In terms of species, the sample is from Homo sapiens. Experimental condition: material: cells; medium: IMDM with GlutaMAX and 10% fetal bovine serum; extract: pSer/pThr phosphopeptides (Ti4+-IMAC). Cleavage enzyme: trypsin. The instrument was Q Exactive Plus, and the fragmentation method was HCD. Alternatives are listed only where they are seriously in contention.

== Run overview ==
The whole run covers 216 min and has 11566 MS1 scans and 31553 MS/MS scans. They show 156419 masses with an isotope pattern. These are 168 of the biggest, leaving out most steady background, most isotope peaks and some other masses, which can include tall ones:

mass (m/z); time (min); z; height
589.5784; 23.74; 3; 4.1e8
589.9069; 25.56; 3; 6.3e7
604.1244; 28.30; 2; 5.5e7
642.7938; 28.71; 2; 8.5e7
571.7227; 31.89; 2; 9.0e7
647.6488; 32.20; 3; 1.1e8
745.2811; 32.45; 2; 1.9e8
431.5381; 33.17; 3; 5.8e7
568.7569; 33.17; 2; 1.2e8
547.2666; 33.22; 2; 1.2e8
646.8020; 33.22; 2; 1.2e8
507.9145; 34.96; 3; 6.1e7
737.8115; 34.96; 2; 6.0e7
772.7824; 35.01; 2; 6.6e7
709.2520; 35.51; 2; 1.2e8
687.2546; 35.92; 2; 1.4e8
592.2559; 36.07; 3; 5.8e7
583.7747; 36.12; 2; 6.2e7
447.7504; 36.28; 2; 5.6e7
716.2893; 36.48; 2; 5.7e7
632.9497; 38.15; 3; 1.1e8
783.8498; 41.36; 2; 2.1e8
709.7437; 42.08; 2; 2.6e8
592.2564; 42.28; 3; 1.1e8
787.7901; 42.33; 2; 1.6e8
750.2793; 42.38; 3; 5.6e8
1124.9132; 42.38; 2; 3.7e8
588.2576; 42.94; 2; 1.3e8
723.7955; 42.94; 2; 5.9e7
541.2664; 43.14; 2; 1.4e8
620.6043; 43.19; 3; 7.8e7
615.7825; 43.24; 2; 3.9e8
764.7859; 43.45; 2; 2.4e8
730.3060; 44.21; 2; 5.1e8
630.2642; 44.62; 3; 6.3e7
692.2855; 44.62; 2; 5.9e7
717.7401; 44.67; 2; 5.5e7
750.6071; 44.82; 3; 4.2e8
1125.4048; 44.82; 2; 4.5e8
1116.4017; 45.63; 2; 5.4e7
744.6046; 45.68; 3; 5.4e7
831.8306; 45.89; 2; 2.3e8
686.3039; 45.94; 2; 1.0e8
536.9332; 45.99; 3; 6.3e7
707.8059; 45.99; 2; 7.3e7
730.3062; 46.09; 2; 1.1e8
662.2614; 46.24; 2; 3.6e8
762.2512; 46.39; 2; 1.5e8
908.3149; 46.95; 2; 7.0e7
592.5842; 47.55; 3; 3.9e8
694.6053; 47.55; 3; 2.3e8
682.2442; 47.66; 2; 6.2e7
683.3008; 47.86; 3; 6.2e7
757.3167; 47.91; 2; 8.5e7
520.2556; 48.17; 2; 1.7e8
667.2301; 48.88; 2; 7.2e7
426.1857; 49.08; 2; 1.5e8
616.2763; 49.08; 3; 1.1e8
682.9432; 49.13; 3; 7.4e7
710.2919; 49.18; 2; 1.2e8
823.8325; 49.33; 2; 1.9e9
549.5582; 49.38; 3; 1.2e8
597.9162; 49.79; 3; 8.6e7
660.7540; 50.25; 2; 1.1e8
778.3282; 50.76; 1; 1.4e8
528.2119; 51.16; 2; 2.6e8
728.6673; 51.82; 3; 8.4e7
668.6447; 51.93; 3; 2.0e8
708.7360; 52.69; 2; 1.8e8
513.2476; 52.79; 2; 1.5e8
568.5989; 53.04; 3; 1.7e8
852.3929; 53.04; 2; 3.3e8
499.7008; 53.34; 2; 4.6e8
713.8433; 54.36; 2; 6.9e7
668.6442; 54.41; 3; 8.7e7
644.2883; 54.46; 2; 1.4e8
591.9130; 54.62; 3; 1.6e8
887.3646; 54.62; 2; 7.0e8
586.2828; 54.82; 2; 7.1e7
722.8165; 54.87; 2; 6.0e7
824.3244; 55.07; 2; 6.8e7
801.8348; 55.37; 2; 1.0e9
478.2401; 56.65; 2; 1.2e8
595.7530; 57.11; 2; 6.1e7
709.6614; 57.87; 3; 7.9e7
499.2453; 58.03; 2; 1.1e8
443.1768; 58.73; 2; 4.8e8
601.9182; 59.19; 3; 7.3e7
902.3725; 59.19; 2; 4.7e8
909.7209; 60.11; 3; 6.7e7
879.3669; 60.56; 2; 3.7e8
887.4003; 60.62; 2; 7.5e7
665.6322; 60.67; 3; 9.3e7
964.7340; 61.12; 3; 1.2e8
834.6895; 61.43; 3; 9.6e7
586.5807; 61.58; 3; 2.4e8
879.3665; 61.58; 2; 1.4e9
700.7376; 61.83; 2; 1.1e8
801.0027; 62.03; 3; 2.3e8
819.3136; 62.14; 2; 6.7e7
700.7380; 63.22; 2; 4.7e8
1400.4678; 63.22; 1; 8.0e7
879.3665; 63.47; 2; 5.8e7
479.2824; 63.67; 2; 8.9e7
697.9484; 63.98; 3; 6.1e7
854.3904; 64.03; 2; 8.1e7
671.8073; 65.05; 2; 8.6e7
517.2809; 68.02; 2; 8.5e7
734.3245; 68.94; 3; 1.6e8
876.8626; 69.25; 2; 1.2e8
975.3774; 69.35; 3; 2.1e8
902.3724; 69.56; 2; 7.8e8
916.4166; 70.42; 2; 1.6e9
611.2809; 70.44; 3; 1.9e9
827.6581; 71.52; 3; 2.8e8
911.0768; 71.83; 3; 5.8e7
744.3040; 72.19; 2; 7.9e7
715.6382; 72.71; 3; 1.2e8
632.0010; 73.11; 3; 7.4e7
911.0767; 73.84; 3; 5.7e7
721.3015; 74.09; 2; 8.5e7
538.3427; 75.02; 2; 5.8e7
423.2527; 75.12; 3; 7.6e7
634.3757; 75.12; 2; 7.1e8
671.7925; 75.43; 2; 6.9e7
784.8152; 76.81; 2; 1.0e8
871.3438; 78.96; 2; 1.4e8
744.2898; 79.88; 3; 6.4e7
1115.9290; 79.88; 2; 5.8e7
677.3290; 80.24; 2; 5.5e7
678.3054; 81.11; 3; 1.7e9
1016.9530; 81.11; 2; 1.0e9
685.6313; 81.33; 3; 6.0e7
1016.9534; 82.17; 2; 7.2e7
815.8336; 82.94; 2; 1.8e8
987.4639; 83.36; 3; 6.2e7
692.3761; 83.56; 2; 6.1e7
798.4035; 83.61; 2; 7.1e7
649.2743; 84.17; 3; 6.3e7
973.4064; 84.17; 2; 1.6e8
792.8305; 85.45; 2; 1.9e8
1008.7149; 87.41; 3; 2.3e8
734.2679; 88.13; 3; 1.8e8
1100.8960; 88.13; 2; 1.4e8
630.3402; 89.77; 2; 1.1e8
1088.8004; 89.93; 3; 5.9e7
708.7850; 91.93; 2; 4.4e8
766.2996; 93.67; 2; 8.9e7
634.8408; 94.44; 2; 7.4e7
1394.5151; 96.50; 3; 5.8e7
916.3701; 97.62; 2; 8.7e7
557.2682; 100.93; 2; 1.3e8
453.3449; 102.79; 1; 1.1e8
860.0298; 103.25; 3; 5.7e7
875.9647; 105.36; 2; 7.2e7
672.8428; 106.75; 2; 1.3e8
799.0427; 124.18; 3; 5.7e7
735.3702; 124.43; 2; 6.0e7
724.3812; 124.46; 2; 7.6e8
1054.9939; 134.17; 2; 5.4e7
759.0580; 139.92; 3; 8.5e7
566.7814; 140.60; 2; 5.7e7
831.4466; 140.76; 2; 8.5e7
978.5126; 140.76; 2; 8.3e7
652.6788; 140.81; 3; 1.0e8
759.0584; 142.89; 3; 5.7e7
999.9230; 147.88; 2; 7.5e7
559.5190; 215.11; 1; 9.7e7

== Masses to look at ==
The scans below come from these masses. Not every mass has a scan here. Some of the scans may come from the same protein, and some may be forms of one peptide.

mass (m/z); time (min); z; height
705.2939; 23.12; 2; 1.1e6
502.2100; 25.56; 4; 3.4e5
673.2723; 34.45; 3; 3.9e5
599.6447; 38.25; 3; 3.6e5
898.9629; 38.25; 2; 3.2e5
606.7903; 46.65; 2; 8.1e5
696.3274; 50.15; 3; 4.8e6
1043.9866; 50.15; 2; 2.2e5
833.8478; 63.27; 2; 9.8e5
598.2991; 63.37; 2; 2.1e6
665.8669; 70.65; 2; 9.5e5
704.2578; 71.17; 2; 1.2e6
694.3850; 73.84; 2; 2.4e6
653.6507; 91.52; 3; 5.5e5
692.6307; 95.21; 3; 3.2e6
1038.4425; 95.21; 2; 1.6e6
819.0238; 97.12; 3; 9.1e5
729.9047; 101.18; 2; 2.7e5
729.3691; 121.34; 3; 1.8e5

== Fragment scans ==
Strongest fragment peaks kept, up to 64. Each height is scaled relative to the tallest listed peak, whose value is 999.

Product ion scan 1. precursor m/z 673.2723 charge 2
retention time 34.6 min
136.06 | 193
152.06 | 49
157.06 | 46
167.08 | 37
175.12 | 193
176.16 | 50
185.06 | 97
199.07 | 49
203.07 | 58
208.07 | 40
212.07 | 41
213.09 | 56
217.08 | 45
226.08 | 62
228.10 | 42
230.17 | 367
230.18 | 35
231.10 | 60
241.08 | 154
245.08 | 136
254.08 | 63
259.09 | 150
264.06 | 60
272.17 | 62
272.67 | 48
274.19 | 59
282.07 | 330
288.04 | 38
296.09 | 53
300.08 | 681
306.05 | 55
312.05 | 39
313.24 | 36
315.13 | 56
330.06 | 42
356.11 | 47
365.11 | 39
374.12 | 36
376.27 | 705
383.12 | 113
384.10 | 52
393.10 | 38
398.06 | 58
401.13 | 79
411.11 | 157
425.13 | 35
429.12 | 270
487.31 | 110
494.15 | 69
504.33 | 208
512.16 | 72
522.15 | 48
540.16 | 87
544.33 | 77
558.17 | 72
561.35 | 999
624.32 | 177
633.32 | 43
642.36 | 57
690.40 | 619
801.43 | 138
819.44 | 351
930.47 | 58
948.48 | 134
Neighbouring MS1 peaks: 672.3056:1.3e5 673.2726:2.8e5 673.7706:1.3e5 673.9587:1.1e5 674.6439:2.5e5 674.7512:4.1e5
Proposed peptide: no peptide assigned

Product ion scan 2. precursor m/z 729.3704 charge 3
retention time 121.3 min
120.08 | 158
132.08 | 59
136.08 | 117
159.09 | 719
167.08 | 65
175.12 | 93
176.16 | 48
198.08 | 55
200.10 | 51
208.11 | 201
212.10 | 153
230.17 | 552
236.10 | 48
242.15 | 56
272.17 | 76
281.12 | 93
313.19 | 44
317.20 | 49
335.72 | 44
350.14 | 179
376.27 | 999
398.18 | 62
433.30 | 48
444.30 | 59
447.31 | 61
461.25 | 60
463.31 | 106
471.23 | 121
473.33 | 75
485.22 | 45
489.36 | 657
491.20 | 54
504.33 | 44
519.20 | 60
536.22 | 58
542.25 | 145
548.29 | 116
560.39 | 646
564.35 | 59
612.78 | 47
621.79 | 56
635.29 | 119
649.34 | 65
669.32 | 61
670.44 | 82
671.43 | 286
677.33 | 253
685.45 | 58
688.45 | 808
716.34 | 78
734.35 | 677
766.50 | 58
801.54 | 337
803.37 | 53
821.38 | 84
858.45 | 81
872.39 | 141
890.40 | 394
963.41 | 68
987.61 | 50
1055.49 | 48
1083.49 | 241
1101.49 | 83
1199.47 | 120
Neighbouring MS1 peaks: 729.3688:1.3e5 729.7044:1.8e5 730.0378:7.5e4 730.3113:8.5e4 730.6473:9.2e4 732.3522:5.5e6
Proposed peptide: [+229.1629]-SSGSEGSS[+79.9663]PNWLQALK[+229.1629] [0.98]
Peak labels: immonium W = 159.09, QA internal = 200.10, PN internal = 212.10, tag ion = 230.17, LQ internal = 242.15, LQA internal = 313.19, b1 = 317.20, y1 = 376.27, PNW internal = 398.18, b3 = 461.25, y2 = 489.36, b4 = 548.29, y3 = 560.39, a5 = 649.34, y4-18 = 670.44, y4-17 = 671.43, b5 = 677.33, y4 = 688.45, b6-18 = 716.34, b6 = 734.35, y5 = 801.54, b7-18 = 803.37, b7 = 821.38, b8-98 = 890.40, y6 = 987.61, b10-98 = 1101.49, b10 = 1199.47

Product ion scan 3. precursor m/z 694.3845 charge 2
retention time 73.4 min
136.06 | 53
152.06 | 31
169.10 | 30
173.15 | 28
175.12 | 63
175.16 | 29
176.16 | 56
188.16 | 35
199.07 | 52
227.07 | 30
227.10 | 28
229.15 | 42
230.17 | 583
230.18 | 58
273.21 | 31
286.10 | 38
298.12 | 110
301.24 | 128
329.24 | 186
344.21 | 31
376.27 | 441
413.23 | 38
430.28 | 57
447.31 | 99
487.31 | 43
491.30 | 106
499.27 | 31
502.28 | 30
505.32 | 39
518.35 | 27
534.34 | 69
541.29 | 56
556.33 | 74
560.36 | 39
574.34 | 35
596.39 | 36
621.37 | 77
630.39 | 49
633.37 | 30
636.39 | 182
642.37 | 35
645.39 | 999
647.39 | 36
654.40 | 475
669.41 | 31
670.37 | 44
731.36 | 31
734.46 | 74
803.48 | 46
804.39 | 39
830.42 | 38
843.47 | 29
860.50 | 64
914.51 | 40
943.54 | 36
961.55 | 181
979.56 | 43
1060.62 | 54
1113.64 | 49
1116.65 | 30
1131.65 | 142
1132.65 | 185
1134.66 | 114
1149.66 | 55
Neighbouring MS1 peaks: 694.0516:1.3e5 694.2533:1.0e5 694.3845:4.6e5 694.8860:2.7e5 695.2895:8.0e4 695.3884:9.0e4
Proposed peptide: [+229.1629]-VTGS[+79.9663]LSSAK[+229.1629] [0.98]
Peak labels: tag ion = 230.17, a1 = 301.24, b1 = 329.24, y1 = 376.27, b2 = 430.28, y2 = 447.31, b3 = 487.31, y3 = 534.34, b4-98 = 556.33, y4 = 621.37, precursor-98^2 = 645.39, b5-98 = 669.41, y5 = 734.46, y6-98 = 803.48, b7-98 = 843.47, y7-98 = 860.50, b8-98 = 914.51, y8-98 = 961.55

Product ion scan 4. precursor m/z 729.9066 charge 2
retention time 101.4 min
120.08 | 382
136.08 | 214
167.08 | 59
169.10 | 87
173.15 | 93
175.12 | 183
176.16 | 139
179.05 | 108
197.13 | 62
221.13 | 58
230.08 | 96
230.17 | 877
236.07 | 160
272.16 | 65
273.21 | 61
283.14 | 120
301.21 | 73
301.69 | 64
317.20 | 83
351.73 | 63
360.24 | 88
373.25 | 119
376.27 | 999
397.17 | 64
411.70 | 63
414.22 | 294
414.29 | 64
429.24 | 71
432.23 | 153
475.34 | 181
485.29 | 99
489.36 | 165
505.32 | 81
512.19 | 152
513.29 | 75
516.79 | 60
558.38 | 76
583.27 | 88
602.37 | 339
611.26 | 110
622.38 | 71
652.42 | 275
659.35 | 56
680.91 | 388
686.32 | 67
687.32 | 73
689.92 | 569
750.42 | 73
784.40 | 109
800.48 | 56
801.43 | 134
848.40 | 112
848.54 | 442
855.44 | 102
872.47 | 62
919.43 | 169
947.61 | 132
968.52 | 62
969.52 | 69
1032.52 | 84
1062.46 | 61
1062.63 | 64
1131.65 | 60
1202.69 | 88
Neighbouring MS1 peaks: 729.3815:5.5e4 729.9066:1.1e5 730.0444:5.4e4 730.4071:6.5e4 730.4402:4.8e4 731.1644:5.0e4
Proposed peptide: [+229.1629]-S[+79.9663]DVPVYLK[+229.1629] [0.99]
Peak labels: immonium Y = 136.08, tag ion = 230.17, y1 = 376.27, b1 = 397.17, b2-98 = 414.22, y2 = 489.36, b2 = 512.19, b3-98 = 513.29, a3 = 583.27, b3 = 611.26, y3 = 652.42, precursor-98^2 = 680.91, y5 = 848.54, b6-98 = 872.47, y6 = 947.61, y7 = 1062.63

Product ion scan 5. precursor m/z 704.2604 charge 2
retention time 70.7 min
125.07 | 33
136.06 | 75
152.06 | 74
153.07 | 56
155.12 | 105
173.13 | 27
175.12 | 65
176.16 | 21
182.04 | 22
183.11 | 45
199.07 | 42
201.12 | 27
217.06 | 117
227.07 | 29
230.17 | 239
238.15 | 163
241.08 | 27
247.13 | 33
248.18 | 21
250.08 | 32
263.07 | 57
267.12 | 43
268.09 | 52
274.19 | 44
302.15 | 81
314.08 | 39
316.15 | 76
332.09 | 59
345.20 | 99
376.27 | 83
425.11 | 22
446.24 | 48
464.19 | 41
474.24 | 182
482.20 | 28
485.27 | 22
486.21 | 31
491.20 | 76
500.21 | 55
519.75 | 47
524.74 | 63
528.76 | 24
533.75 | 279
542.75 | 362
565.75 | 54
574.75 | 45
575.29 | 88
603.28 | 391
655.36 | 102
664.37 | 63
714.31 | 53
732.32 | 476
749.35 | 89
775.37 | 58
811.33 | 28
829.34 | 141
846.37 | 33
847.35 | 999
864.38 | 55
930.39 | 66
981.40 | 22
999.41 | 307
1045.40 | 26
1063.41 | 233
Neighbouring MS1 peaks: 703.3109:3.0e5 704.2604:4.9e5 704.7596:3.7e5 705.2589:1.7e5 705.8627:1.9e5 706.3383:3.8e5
Proposed peptide: [+229.1629]-DEEEDM[+15.9949]S[+79.9663]LD [0.99]
Peak labels: tag ion = 230.17, y2 = 247.13, DM[+15.9949] internal = 263.07, y3-98 = 316.15, b1 = 345.20, a2 = 446.24, b2 = 474.24, a3 = 575.29, b3 = 603.28, b4-18 = 714.31, b4 = 732.32, b5-18 = 829.34, b5 = 847.35, b6-64 = 930.39, b7-98 = 1063.41

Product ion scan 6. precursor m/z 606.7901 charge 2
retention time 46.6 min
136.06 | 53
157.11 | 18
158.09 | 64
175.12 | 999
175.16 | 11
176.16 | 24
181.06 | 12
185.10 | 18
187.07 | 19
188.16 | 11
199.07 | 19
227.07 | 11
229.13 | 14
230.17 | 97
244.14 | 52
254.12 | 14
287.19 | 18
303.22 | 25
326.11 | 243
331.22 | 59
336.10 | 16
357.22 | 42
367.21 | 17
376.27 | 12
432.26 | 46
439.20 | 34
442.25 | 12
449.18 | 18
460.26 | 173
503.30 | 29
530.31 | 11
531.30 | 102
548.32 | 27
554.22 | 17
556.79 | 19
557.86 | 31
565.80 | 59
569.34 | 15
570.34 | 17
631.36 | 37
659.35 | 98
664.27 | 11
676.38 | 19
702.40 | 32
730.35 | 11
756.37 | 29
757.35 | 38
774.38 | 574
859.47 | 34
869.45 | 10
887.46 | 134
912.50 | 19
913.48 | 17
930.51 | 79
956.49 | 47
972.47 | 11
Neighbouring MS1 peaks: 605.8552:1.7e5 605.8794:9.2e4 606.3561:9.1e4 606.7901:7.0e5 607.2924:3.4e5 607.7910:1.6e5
Proposed peptide: [+229.1629]-TEAQDLC[+47.9847]R [0.90]
Peak labels: y1-18 = 157.11, y1-17 = 158.09, y1 = 175.12, tag ion = 230.17, a1 = 303.22, y2 = 326.11, b1 = 331.22, a2 = 432.26, y3 = 439.20, b2-18 = 442.25, b2 = 460.26, a3 = 503.30, b3 = 531.30, y4 = 554.22, a4 = 631.36, b4 = 659.35, y5-18 = 664.27, b5-18 = 756.37, b5-17 = 757.35, b5 = 774.38, a6 = 859.47, b6-18 = 869.45, b6 = 887.46

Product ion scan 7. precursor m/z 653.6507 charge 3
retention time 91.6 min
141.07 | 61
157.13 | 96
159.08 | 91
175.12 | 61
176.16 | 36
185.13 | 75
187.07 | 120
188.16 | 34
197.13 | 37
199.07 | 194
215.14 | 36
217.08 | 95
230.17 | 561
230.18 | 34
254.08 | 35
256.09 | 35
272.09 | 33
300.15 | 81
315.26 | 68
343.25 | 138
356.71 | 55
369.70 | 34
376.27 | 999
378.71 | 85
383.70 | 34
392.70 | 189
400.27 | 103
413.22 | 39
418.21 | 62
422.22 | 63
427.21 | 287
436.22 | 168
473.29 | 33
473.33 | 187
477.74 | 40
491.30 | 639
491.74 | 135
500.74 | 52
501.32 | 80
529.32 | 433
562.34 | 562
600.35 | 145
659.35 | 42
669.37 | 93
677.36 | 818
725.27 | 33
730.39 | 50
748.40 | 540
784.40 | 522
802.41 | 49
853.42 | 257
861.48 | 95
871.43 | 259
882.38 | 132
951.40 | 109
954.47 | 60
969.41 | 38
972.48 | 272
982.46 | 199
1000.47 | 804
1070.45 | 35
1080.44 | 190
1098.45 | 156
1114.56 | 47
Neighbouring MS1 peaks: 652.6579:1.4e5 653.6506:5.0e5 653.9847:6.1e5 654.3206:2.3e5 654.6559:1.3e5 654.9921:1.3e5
Proposed peptide: [+229.1629]-LGEAS[+79.9663]DSELADADK[+229.1629] [0.99]
Peak labels: LA-28 internal = 157.13, GE-28 internal = 159.08, LA internal = 185.13, GE internal = 187.07, SE-18 internal = 199.07, SE internal = 217.08, tag ion = 230.17, LAD internal = 300.15, a1 = 315.26, b1 = 343.25, y1 = 376.27, b2 = 400.27, y2-18 = 473.29, y2 = 491.30, a3 = 501.32, b3 = 529.32, y3 = 562.34, b4 = 600.35, y4-18 = 659.35, b5-98 = 669.37, y4 = 677.36, y5-18 = 730.39, y5 = 748.40, b6-98 = 784.40, y6 = 861.48, b7-98 = 871.43, b6 = 882.38, b7-18 = 951.40, b7 = 969.41, b8-98 = 1000.47, a8 = 1070.45, b8-18 = 1080.44, b8 = 1098.45

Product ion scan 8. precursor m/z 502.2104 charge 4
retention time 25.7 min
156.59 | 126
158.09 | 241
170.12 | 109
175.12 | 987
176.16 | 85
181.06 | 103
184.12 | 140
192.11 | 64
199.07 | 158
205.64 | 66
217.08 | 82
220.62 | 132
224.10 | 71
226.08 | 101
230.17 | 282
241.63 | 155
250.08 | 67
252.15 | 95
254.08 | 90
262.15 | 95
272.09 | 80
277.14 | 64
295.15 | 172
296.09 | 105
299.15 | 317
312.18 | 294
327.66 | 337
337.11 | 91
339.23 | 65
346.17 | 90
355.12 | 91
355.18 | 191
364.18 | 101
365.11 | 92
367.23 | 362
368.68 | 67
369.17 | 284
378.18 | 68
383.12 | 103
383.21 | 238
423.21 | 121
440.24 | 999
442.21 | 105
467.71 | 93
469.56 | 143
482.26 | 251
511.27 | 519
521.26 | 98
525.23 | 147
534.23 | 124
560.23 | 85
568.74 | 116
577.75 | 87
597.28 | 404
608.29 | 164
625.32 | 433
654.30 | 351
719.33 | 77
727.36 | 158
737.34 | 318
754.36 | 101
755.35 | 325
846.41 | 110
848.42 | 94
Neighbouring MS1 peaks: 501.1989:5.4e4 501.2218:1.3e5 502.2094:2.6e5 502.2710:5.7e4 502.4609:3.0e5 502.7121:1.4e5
Proposed peptide: [+229.1629]-HDDGTQS[+79.9663]DSENAGAHR [0.75]; [+229.1629]-HDDGTQSDS[+79.9663]ENAGAHR [0.25]
Peak labels (best match): y2^2 = 156.59, y1-17 = 158.09, y1 = 175.12, b1^2 = 184.12, y3^2 = 192.11, SE-18 internal = 199.07, SE internal = 217.08, y4^2 = 220.62, tag ion = 230.17, b2^2 = 241.63, y2-17 = 295.15, b3^2 = 299.15, y2 = 312.18, b4^2 = 327.66, a1 = 339.23, b1 = 367.23, y7-18^2 = 368.68, b5-18^2 = 369.17, b5^2 = 378.18, y3 = 383.21, y4-17 = 423.21, y4 = 440.24, b6^2 = 442.21, b2 = 482.26, y5 = 511.27, b8-98^2 = 534.23, b9-98^2 = 577.75, b3 = 597.28, y6-17 = 608.29, y6 = 625.32, b4 = 654.30, a5 = 727.36, b5-18 = 737.34, y7 = 754.36, b5 = 755.35

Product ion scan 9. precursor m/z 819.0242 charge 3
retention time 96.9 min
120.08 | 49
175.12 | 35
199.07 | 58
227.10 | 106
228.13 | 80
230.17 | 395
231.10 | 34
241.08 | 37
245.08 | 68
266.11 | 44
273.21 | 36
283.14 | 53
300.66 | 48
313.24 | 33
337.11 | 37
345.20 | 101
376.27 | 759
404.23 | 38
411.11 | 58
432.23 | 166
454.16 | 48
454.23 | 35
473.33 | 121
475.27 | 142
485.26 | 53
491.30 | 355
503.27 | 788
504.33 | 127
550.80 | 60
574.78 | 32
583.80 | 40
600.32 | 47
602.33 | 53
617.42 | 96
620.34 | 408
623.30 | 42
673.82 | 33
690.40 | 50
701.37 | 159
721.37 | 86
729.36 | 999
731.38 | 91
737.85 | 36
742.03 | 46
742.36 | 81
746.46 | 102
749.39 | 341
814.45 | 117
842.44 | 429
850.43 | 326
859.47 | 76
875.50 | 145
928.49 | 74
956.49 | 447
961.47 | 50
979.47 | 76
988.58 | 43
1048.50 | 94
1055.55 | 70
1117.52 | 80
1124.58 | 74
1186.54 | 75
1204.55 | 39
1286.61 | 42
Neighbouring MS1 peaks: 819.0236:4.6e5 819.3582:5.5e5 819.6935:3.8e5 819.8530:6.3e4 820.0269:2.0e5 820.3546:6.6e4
Proposed peptide: [+229.1629]-DSAPELNVS[+79.9663]SS[+79.9663]ETEEDK[+229.1629] [0.55]; [+229.1629]-DSAPELNVSS[+79.9663]S[+79.9663]ETEEDK[+229.1629] [0.25]; [+229.1629]-DSAPELNVS[+79.9663]S[+79.9663]SETEEDK[+229.1629] [0.15]
Peak labels (best match): PE internal = 227.10, LN internal = 228.13, tag ion = 230.17, ET internal = 231.10, ED internal = 245.08, b1 = 345.20, y1 = 376.27, a2 = 404.23, b2 = 432.23, PELN internal = 454.23, a3 = 475.27, b3-18 = 485.26, y2 = 491.30, b3 = 503.27, b4 = 600.32, y3-18 = 602.33, y3 = 620.34, a5 = 701.37, b5 = 729.36, y4-18 = 731.38, y4 = 749.39, a6 = 814.45, b6 = 842.44, y5 = 850.43, a7 = 928.49, b7 = 956.49, y6-18 = 961.47, y6 = 979.47, y7-98 = 1048.50, b8 = 1055.55, b9-98 = 1124.58

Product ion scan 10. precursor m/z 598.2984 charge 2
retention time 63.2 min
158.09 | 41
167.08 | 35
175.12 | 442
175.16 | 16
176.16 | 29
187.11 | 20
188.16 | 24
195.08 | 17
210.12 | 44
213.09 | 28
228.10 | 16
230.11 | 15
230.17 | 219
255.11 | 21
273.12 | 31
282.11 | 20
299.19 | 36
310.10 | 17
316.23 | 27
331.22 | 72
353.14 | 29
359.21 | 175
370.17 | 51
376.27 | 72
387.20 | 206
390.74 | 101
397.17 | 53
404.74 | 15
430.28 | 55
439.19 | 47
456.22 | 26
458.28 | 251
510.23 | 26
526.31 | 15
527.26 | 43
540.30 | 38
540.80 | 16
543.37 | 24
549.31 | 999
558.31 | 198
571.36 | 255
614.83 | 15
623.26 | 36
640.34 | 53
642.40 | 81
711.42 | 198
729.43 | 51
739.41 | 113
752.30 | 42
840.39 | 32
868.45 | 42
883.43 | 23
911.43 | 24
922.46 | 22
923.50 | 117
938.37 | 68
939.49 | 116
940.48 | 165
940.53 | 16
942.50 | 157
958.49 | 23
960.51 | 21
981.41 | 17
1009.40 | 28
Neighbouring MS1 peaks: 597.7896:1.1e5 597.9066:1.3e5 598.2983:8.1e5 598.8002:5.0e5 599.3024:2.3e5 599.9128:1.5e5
Proposed peptide: [+229.1629]-EVLAS[+79.9663]PDR [0.99]
Peak labels: y1-17 = 158.09, y1 = 175.12, PD internal = 213.09, tag ion = 230.17, y2-17 = 273.12, a1 = 331.22, b1 = 359.21, y3-17 = 370.17, y3 = 387.20, a2 = 430.28, y4-98 = 456.22, b2 = 458.28, y5-98 = 527.26, a3 = 543.37, precursor-98^2 = 549.31, b3 = 571.36, y6-98 = 640.34, b4 = 642.40, b5-98 = 711.42, y7-98 = 739.41, b7-98 = 923.50

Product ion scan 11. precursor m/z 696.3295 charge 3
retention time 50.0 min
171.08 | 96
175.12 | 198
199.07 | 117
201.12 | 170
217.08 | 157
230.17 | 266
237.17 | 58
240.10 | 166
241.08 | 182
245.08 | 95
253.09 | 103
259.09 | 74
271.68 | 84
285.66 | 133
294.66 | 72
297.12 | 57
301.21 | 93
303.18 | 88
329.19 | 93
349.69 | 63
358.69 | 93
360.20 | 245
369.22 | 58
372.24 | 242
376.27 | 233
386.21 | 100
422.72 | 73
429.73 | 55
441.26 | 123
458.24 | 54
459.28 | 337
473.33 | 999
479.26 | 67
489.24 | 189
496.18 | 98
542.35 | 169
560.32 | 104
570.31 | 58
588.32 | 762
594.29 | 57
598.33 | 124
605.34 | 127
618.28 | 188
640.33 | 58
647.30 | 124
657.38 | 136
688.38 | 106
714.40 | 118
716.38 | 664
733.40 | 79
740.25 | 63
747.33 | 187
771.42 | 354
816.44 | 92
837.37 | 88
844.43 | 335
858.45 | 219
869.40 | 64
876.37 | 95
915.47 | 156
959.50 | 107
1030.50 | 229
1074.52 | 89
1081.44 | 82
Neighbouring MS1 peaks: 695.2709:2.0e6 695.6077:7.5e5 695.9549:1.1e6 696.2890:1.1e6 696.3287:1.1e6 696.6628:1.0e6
Proposed peptide: [+229.1629]-AASEQQADTSGGDS[+79.9663]PK[+229.1629] [0.99]
Peak labels: SE-18 internal = 199.07, SE internal = 217.08, tag ion = 230.17, y2^2 = 237.17, y3-98^2 = 271.68, b1 = 301.21, y4-98^2 = 329.19, b2 = 372.24, y1 = 376.27, y6-98^2 = 386.21, y7-98^2 = 429.73, b3-18 = 441.26, b3 = 459.28, y2 = 473.33, y3-98 = 542.35, a4 = 560.32, b4-18 = 570.31, b4 = 588.32, y3 = 640.33, y4-98 = 657.38, a5 = 688.38, y5-98 = 714.40, b5 = 716.38, y6-98 = 771.42, a6 = 816.44, b6 = 844.43, y7-98 = 858.45, y6 = 869.40, b7 = 915.47, y8-98 = 959.50, b8 = 1030.50, y9-98 = 1074.52

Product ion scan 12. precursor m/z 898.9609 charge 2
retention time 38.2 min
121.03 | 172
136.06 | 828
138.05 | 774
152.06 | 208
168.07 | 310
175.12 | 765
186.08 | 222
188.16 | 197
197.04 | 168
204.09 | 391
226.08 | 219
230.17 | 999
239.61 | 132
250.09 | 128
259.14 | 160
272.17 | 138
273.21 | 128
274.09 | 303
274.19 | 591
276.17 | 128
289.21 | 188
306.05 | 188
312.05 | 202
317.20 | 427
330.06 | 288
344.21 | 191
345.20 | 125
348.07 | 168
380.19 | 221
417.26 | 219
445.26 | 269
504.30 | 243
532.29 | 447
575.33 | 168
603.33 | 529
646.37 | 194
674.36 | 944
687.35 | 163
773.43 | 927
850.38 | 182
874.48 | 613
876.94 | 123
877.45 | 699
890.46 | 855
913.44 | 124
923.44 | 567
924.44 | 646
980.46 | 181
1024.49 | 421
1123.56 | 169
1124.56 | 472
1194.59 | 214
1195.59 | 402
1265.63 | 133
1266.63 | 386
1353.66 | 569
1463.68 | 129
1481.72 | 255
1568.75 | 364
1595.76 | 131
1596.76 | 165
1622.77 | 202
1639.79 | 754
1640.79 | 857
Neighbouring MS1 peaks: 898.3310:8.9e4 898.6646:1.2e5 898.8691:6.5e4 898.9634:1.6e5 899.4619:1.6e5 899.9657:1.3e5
Proposed peptide: [+229.1629]-SQSAAVTPSSTTSSTR [0.99]
Peak labels: y1 = 175.12, tag ion = 230.17, y2-17 = 259.14, y2 = 276.17, a1 = 289.21, b1 = 317.20, a2 = 417.26, b2 = 445.26, a3 = 504.30, b3 = 532.29, a4 = 575.33, b4 = 603.33, a5 = 646.37, b5 = 674.36, b6 = 773.43, b7 = 874.48, y9 = 923.44, y9 isotope = 924.44, y10 = 1024.49, y11 = 1123.56, y12 = 1194.59, y13 = 1265.63, y15-17 = 1463.68

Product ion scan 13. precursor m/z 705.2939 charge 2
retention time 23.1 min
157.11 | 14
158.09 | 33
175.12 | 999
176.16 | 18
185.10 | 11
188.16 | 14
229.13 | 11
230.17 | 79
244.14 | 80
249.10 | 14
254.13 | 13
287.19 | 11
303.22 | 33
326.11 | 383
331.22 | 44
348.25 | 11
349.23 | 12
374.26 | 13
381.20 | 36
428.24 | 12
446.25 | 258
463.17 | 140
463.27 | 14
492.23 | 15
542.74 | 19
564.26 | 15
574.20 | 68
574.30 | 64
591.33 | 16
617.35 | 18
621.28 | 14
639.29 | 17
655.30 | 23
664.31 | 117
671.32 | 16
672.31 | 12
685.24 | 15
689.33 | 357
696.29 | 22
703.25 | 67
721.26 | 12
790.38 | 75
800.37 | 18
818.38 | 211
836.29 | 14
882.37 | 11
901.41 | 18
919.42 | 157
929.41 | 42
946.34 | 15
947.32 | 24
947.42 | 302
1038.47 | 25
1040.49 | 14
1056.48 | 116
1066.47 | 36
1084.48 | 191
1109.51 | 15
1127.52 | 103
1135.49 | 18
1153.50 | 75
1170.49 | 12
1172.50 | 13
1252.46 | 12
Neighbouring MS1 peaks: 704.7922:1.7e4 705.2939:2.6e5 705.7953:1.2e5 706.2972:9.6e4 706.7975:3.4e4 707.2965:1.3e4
Proposed peptide: [+229.1629]-TDQDEEHC[+47.9847]R [0.90]
Peak labels: y1-18 = 157.11, y1-17 = 158.09, y1 = 175.12, tag ion = 230.17, a1 = 303.22, y2 = 326.11, b1 = 331.22, b2-18 = 428.24, b2 = 446.25, y3 = 463.17, b7^2 = 542.74, y4-18 = 574.20, b3 = 574.30, b4-18 = 671.32, b4-17 = 672.31, b4 = 689.33, precursor-18^2 = 696.29, y5-18 = 703.25, y5 = 721.26, a5 = 790.38, b5-18 = 800.37, b5 = 818.38, y6 = 836.29, a6 = 919.42, b6-18 = 929.41, y7-18 = 946.34, y7-17 = 947.32, b6 = 947.42, a7 = 1056.48, b7-18 = 1066.47, b7 = 1084.48

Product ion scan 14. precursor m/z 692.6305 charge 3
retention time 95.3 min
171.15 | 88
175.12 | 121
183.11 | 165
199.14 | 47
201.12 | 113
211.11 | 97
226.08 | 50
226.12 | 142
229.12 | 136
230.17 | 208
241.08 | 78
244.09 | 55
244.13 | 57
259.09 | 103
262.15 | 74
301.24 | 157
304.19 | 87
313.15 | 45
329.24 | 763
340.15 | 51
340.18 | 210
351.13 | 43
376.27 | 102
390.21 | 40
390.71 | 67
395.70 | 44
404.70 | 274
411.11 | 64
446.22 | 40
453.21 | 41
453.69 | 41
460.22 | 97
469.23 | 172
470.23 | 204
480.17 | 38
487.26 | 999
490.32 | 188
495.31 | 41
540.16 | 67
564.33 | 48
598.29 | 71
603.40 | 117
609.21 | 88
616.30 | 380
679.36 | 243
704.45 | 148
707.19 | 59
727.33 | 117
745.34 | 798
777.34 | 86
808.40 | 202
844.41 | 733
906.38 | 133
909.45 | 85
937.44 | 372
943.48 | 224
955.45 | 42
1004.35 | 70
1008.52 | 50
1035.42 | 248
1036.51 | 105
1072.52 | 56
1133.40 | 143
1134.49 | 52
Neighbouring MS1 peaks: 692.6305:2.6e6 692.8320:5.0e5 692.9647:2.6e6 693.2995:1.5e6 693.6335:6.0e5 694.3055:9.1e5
Proposed peptide: [+229.1629]-VPS[+79.9663]S[+79.9663]DEEVVEEPQSR [0.99]
Peak labels: VV-28 internal = 171.15, y1 = 175.12, VV internal = 199.14, EV-28 internal = 201.12, EV-18 internal = 211.11, PQ internal = 226.12, EV internal = 229.12, tag ion = 230.17, EE-18 internal = 241.08, y4^2 = 244.13, EE internal = 259.09, y2 = 262.15, a1 = 301.24, PQS internal = 313.15, b1 = 329.24, y3 = 390.21, y4-17 = 470.23, y4 = 487.26, b3-98 = 495.31, y5-18 = 598.29, y5 = 616.30, y6-18 = 727.33, y6 = 745.34, b5-98 = 777.34, y7 = 844.41, b6-98 = 906.38, y8 = 943.48, b6 = 1004.35, b7-98 = 1035.42, y9 = 1072.52, b7 = 1133.40, b8-98 = 1134.49

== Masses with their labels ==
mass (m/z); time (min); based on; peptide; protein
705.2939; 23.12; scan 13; [+229.1629]-TDQDEEHC[+47.9847]R; ADRM1
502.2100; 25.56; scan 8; [+229.1629]-HDDGTQS[+79.9663]DSENAGAHR (site uncertain); CEP170
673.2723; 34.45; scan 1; not assigned; -
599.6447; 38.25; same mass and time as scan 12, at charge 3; [+229.1629]-SQSAAVTPSSTTSSTR; ADRM1
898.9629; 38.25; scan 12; [+229.1629]-SQSAAVTPSSTTSSTR; ADRM1
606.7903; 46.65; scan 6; [+229.1629]-TEAQDLC[+47.9847]R; TNKS1BP1
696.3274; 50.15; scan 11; [+229.1629]-AASEQQADTSGGDS[+79.9663]PK[+229.1629]; FOXK1
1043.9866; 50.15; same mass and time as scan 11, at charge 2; [+229.1629]-AASEQQADTSGGDS[+79.9663]PK[+229.1629]; FOXK1
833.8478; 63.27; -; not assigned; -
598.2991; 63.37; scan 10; [+229.1629]-EVLAS[+79.9663]PDR; TNKS1BP1
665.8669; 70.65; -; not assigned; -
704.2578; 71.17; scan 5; [+229.1629]-DEEEDM[+15.9949]S[+79.9663]LD; ADRM1
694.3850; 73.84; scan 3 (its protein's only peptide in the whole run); [+229.1629]-VTGS[+79.9663]LSSAK[+229.1629]; FEN1 (rests on one peptide)
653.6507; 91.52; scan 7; [+229.1629]-LGEAS[+79.9663]DSELADADK[+229.1629]; CEP170
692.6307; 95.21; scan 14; [+229.1629]-VPS[+79.9663]S[+79.9663]DEEVVEEPQSR; TNKS1BP1
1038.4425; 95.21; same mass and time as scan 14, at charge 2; [+229.1629]-VPS[+79.9663]S[+79.9663]DEEVVEEPQSR; TNKS1BP1
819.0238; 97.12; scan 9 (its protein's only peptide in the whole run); [+229.1629]-DSAPELNVS[+79.9663]SS[+79.9663]ETEEDK[+229.1629] (site uncertain); USP48 (rests on one peptide)
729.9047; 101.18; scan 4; [+229.1629]-S[+79.9663]DVPVYLK[+229.1629]; CEP170
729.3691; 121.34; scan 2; [+229.1629]-SSGSEGSS[+79.9663]PNWLQALK[+229.1629]; TNKS1BP1

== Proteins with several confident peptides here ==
- Scans 2, 6, 10 and 14: 4 peptides of 182 kDa tankyrase-1-binding protein (TNKS1BP1, Q9C0C2). These scans cover residues 174-181, 663-670, 1618-1632 and 1708-1723 of its 1729 residues.
- Scans 4, 7 and 8: 3 peptides of Centrosomal protein of 170 kDa (CEP170, Q5SW79). These scans cover residues 359-366, 373-388 and 1108-1121 of its 1584 residues.
- Scans 5, 12 and 13: 3 peptides of Proteasomal ubiquitin receptor ADRM1 (ADRM1, Q16186). These scans cover residues 114-122, 211-226 and 399-407 of its 407 residues.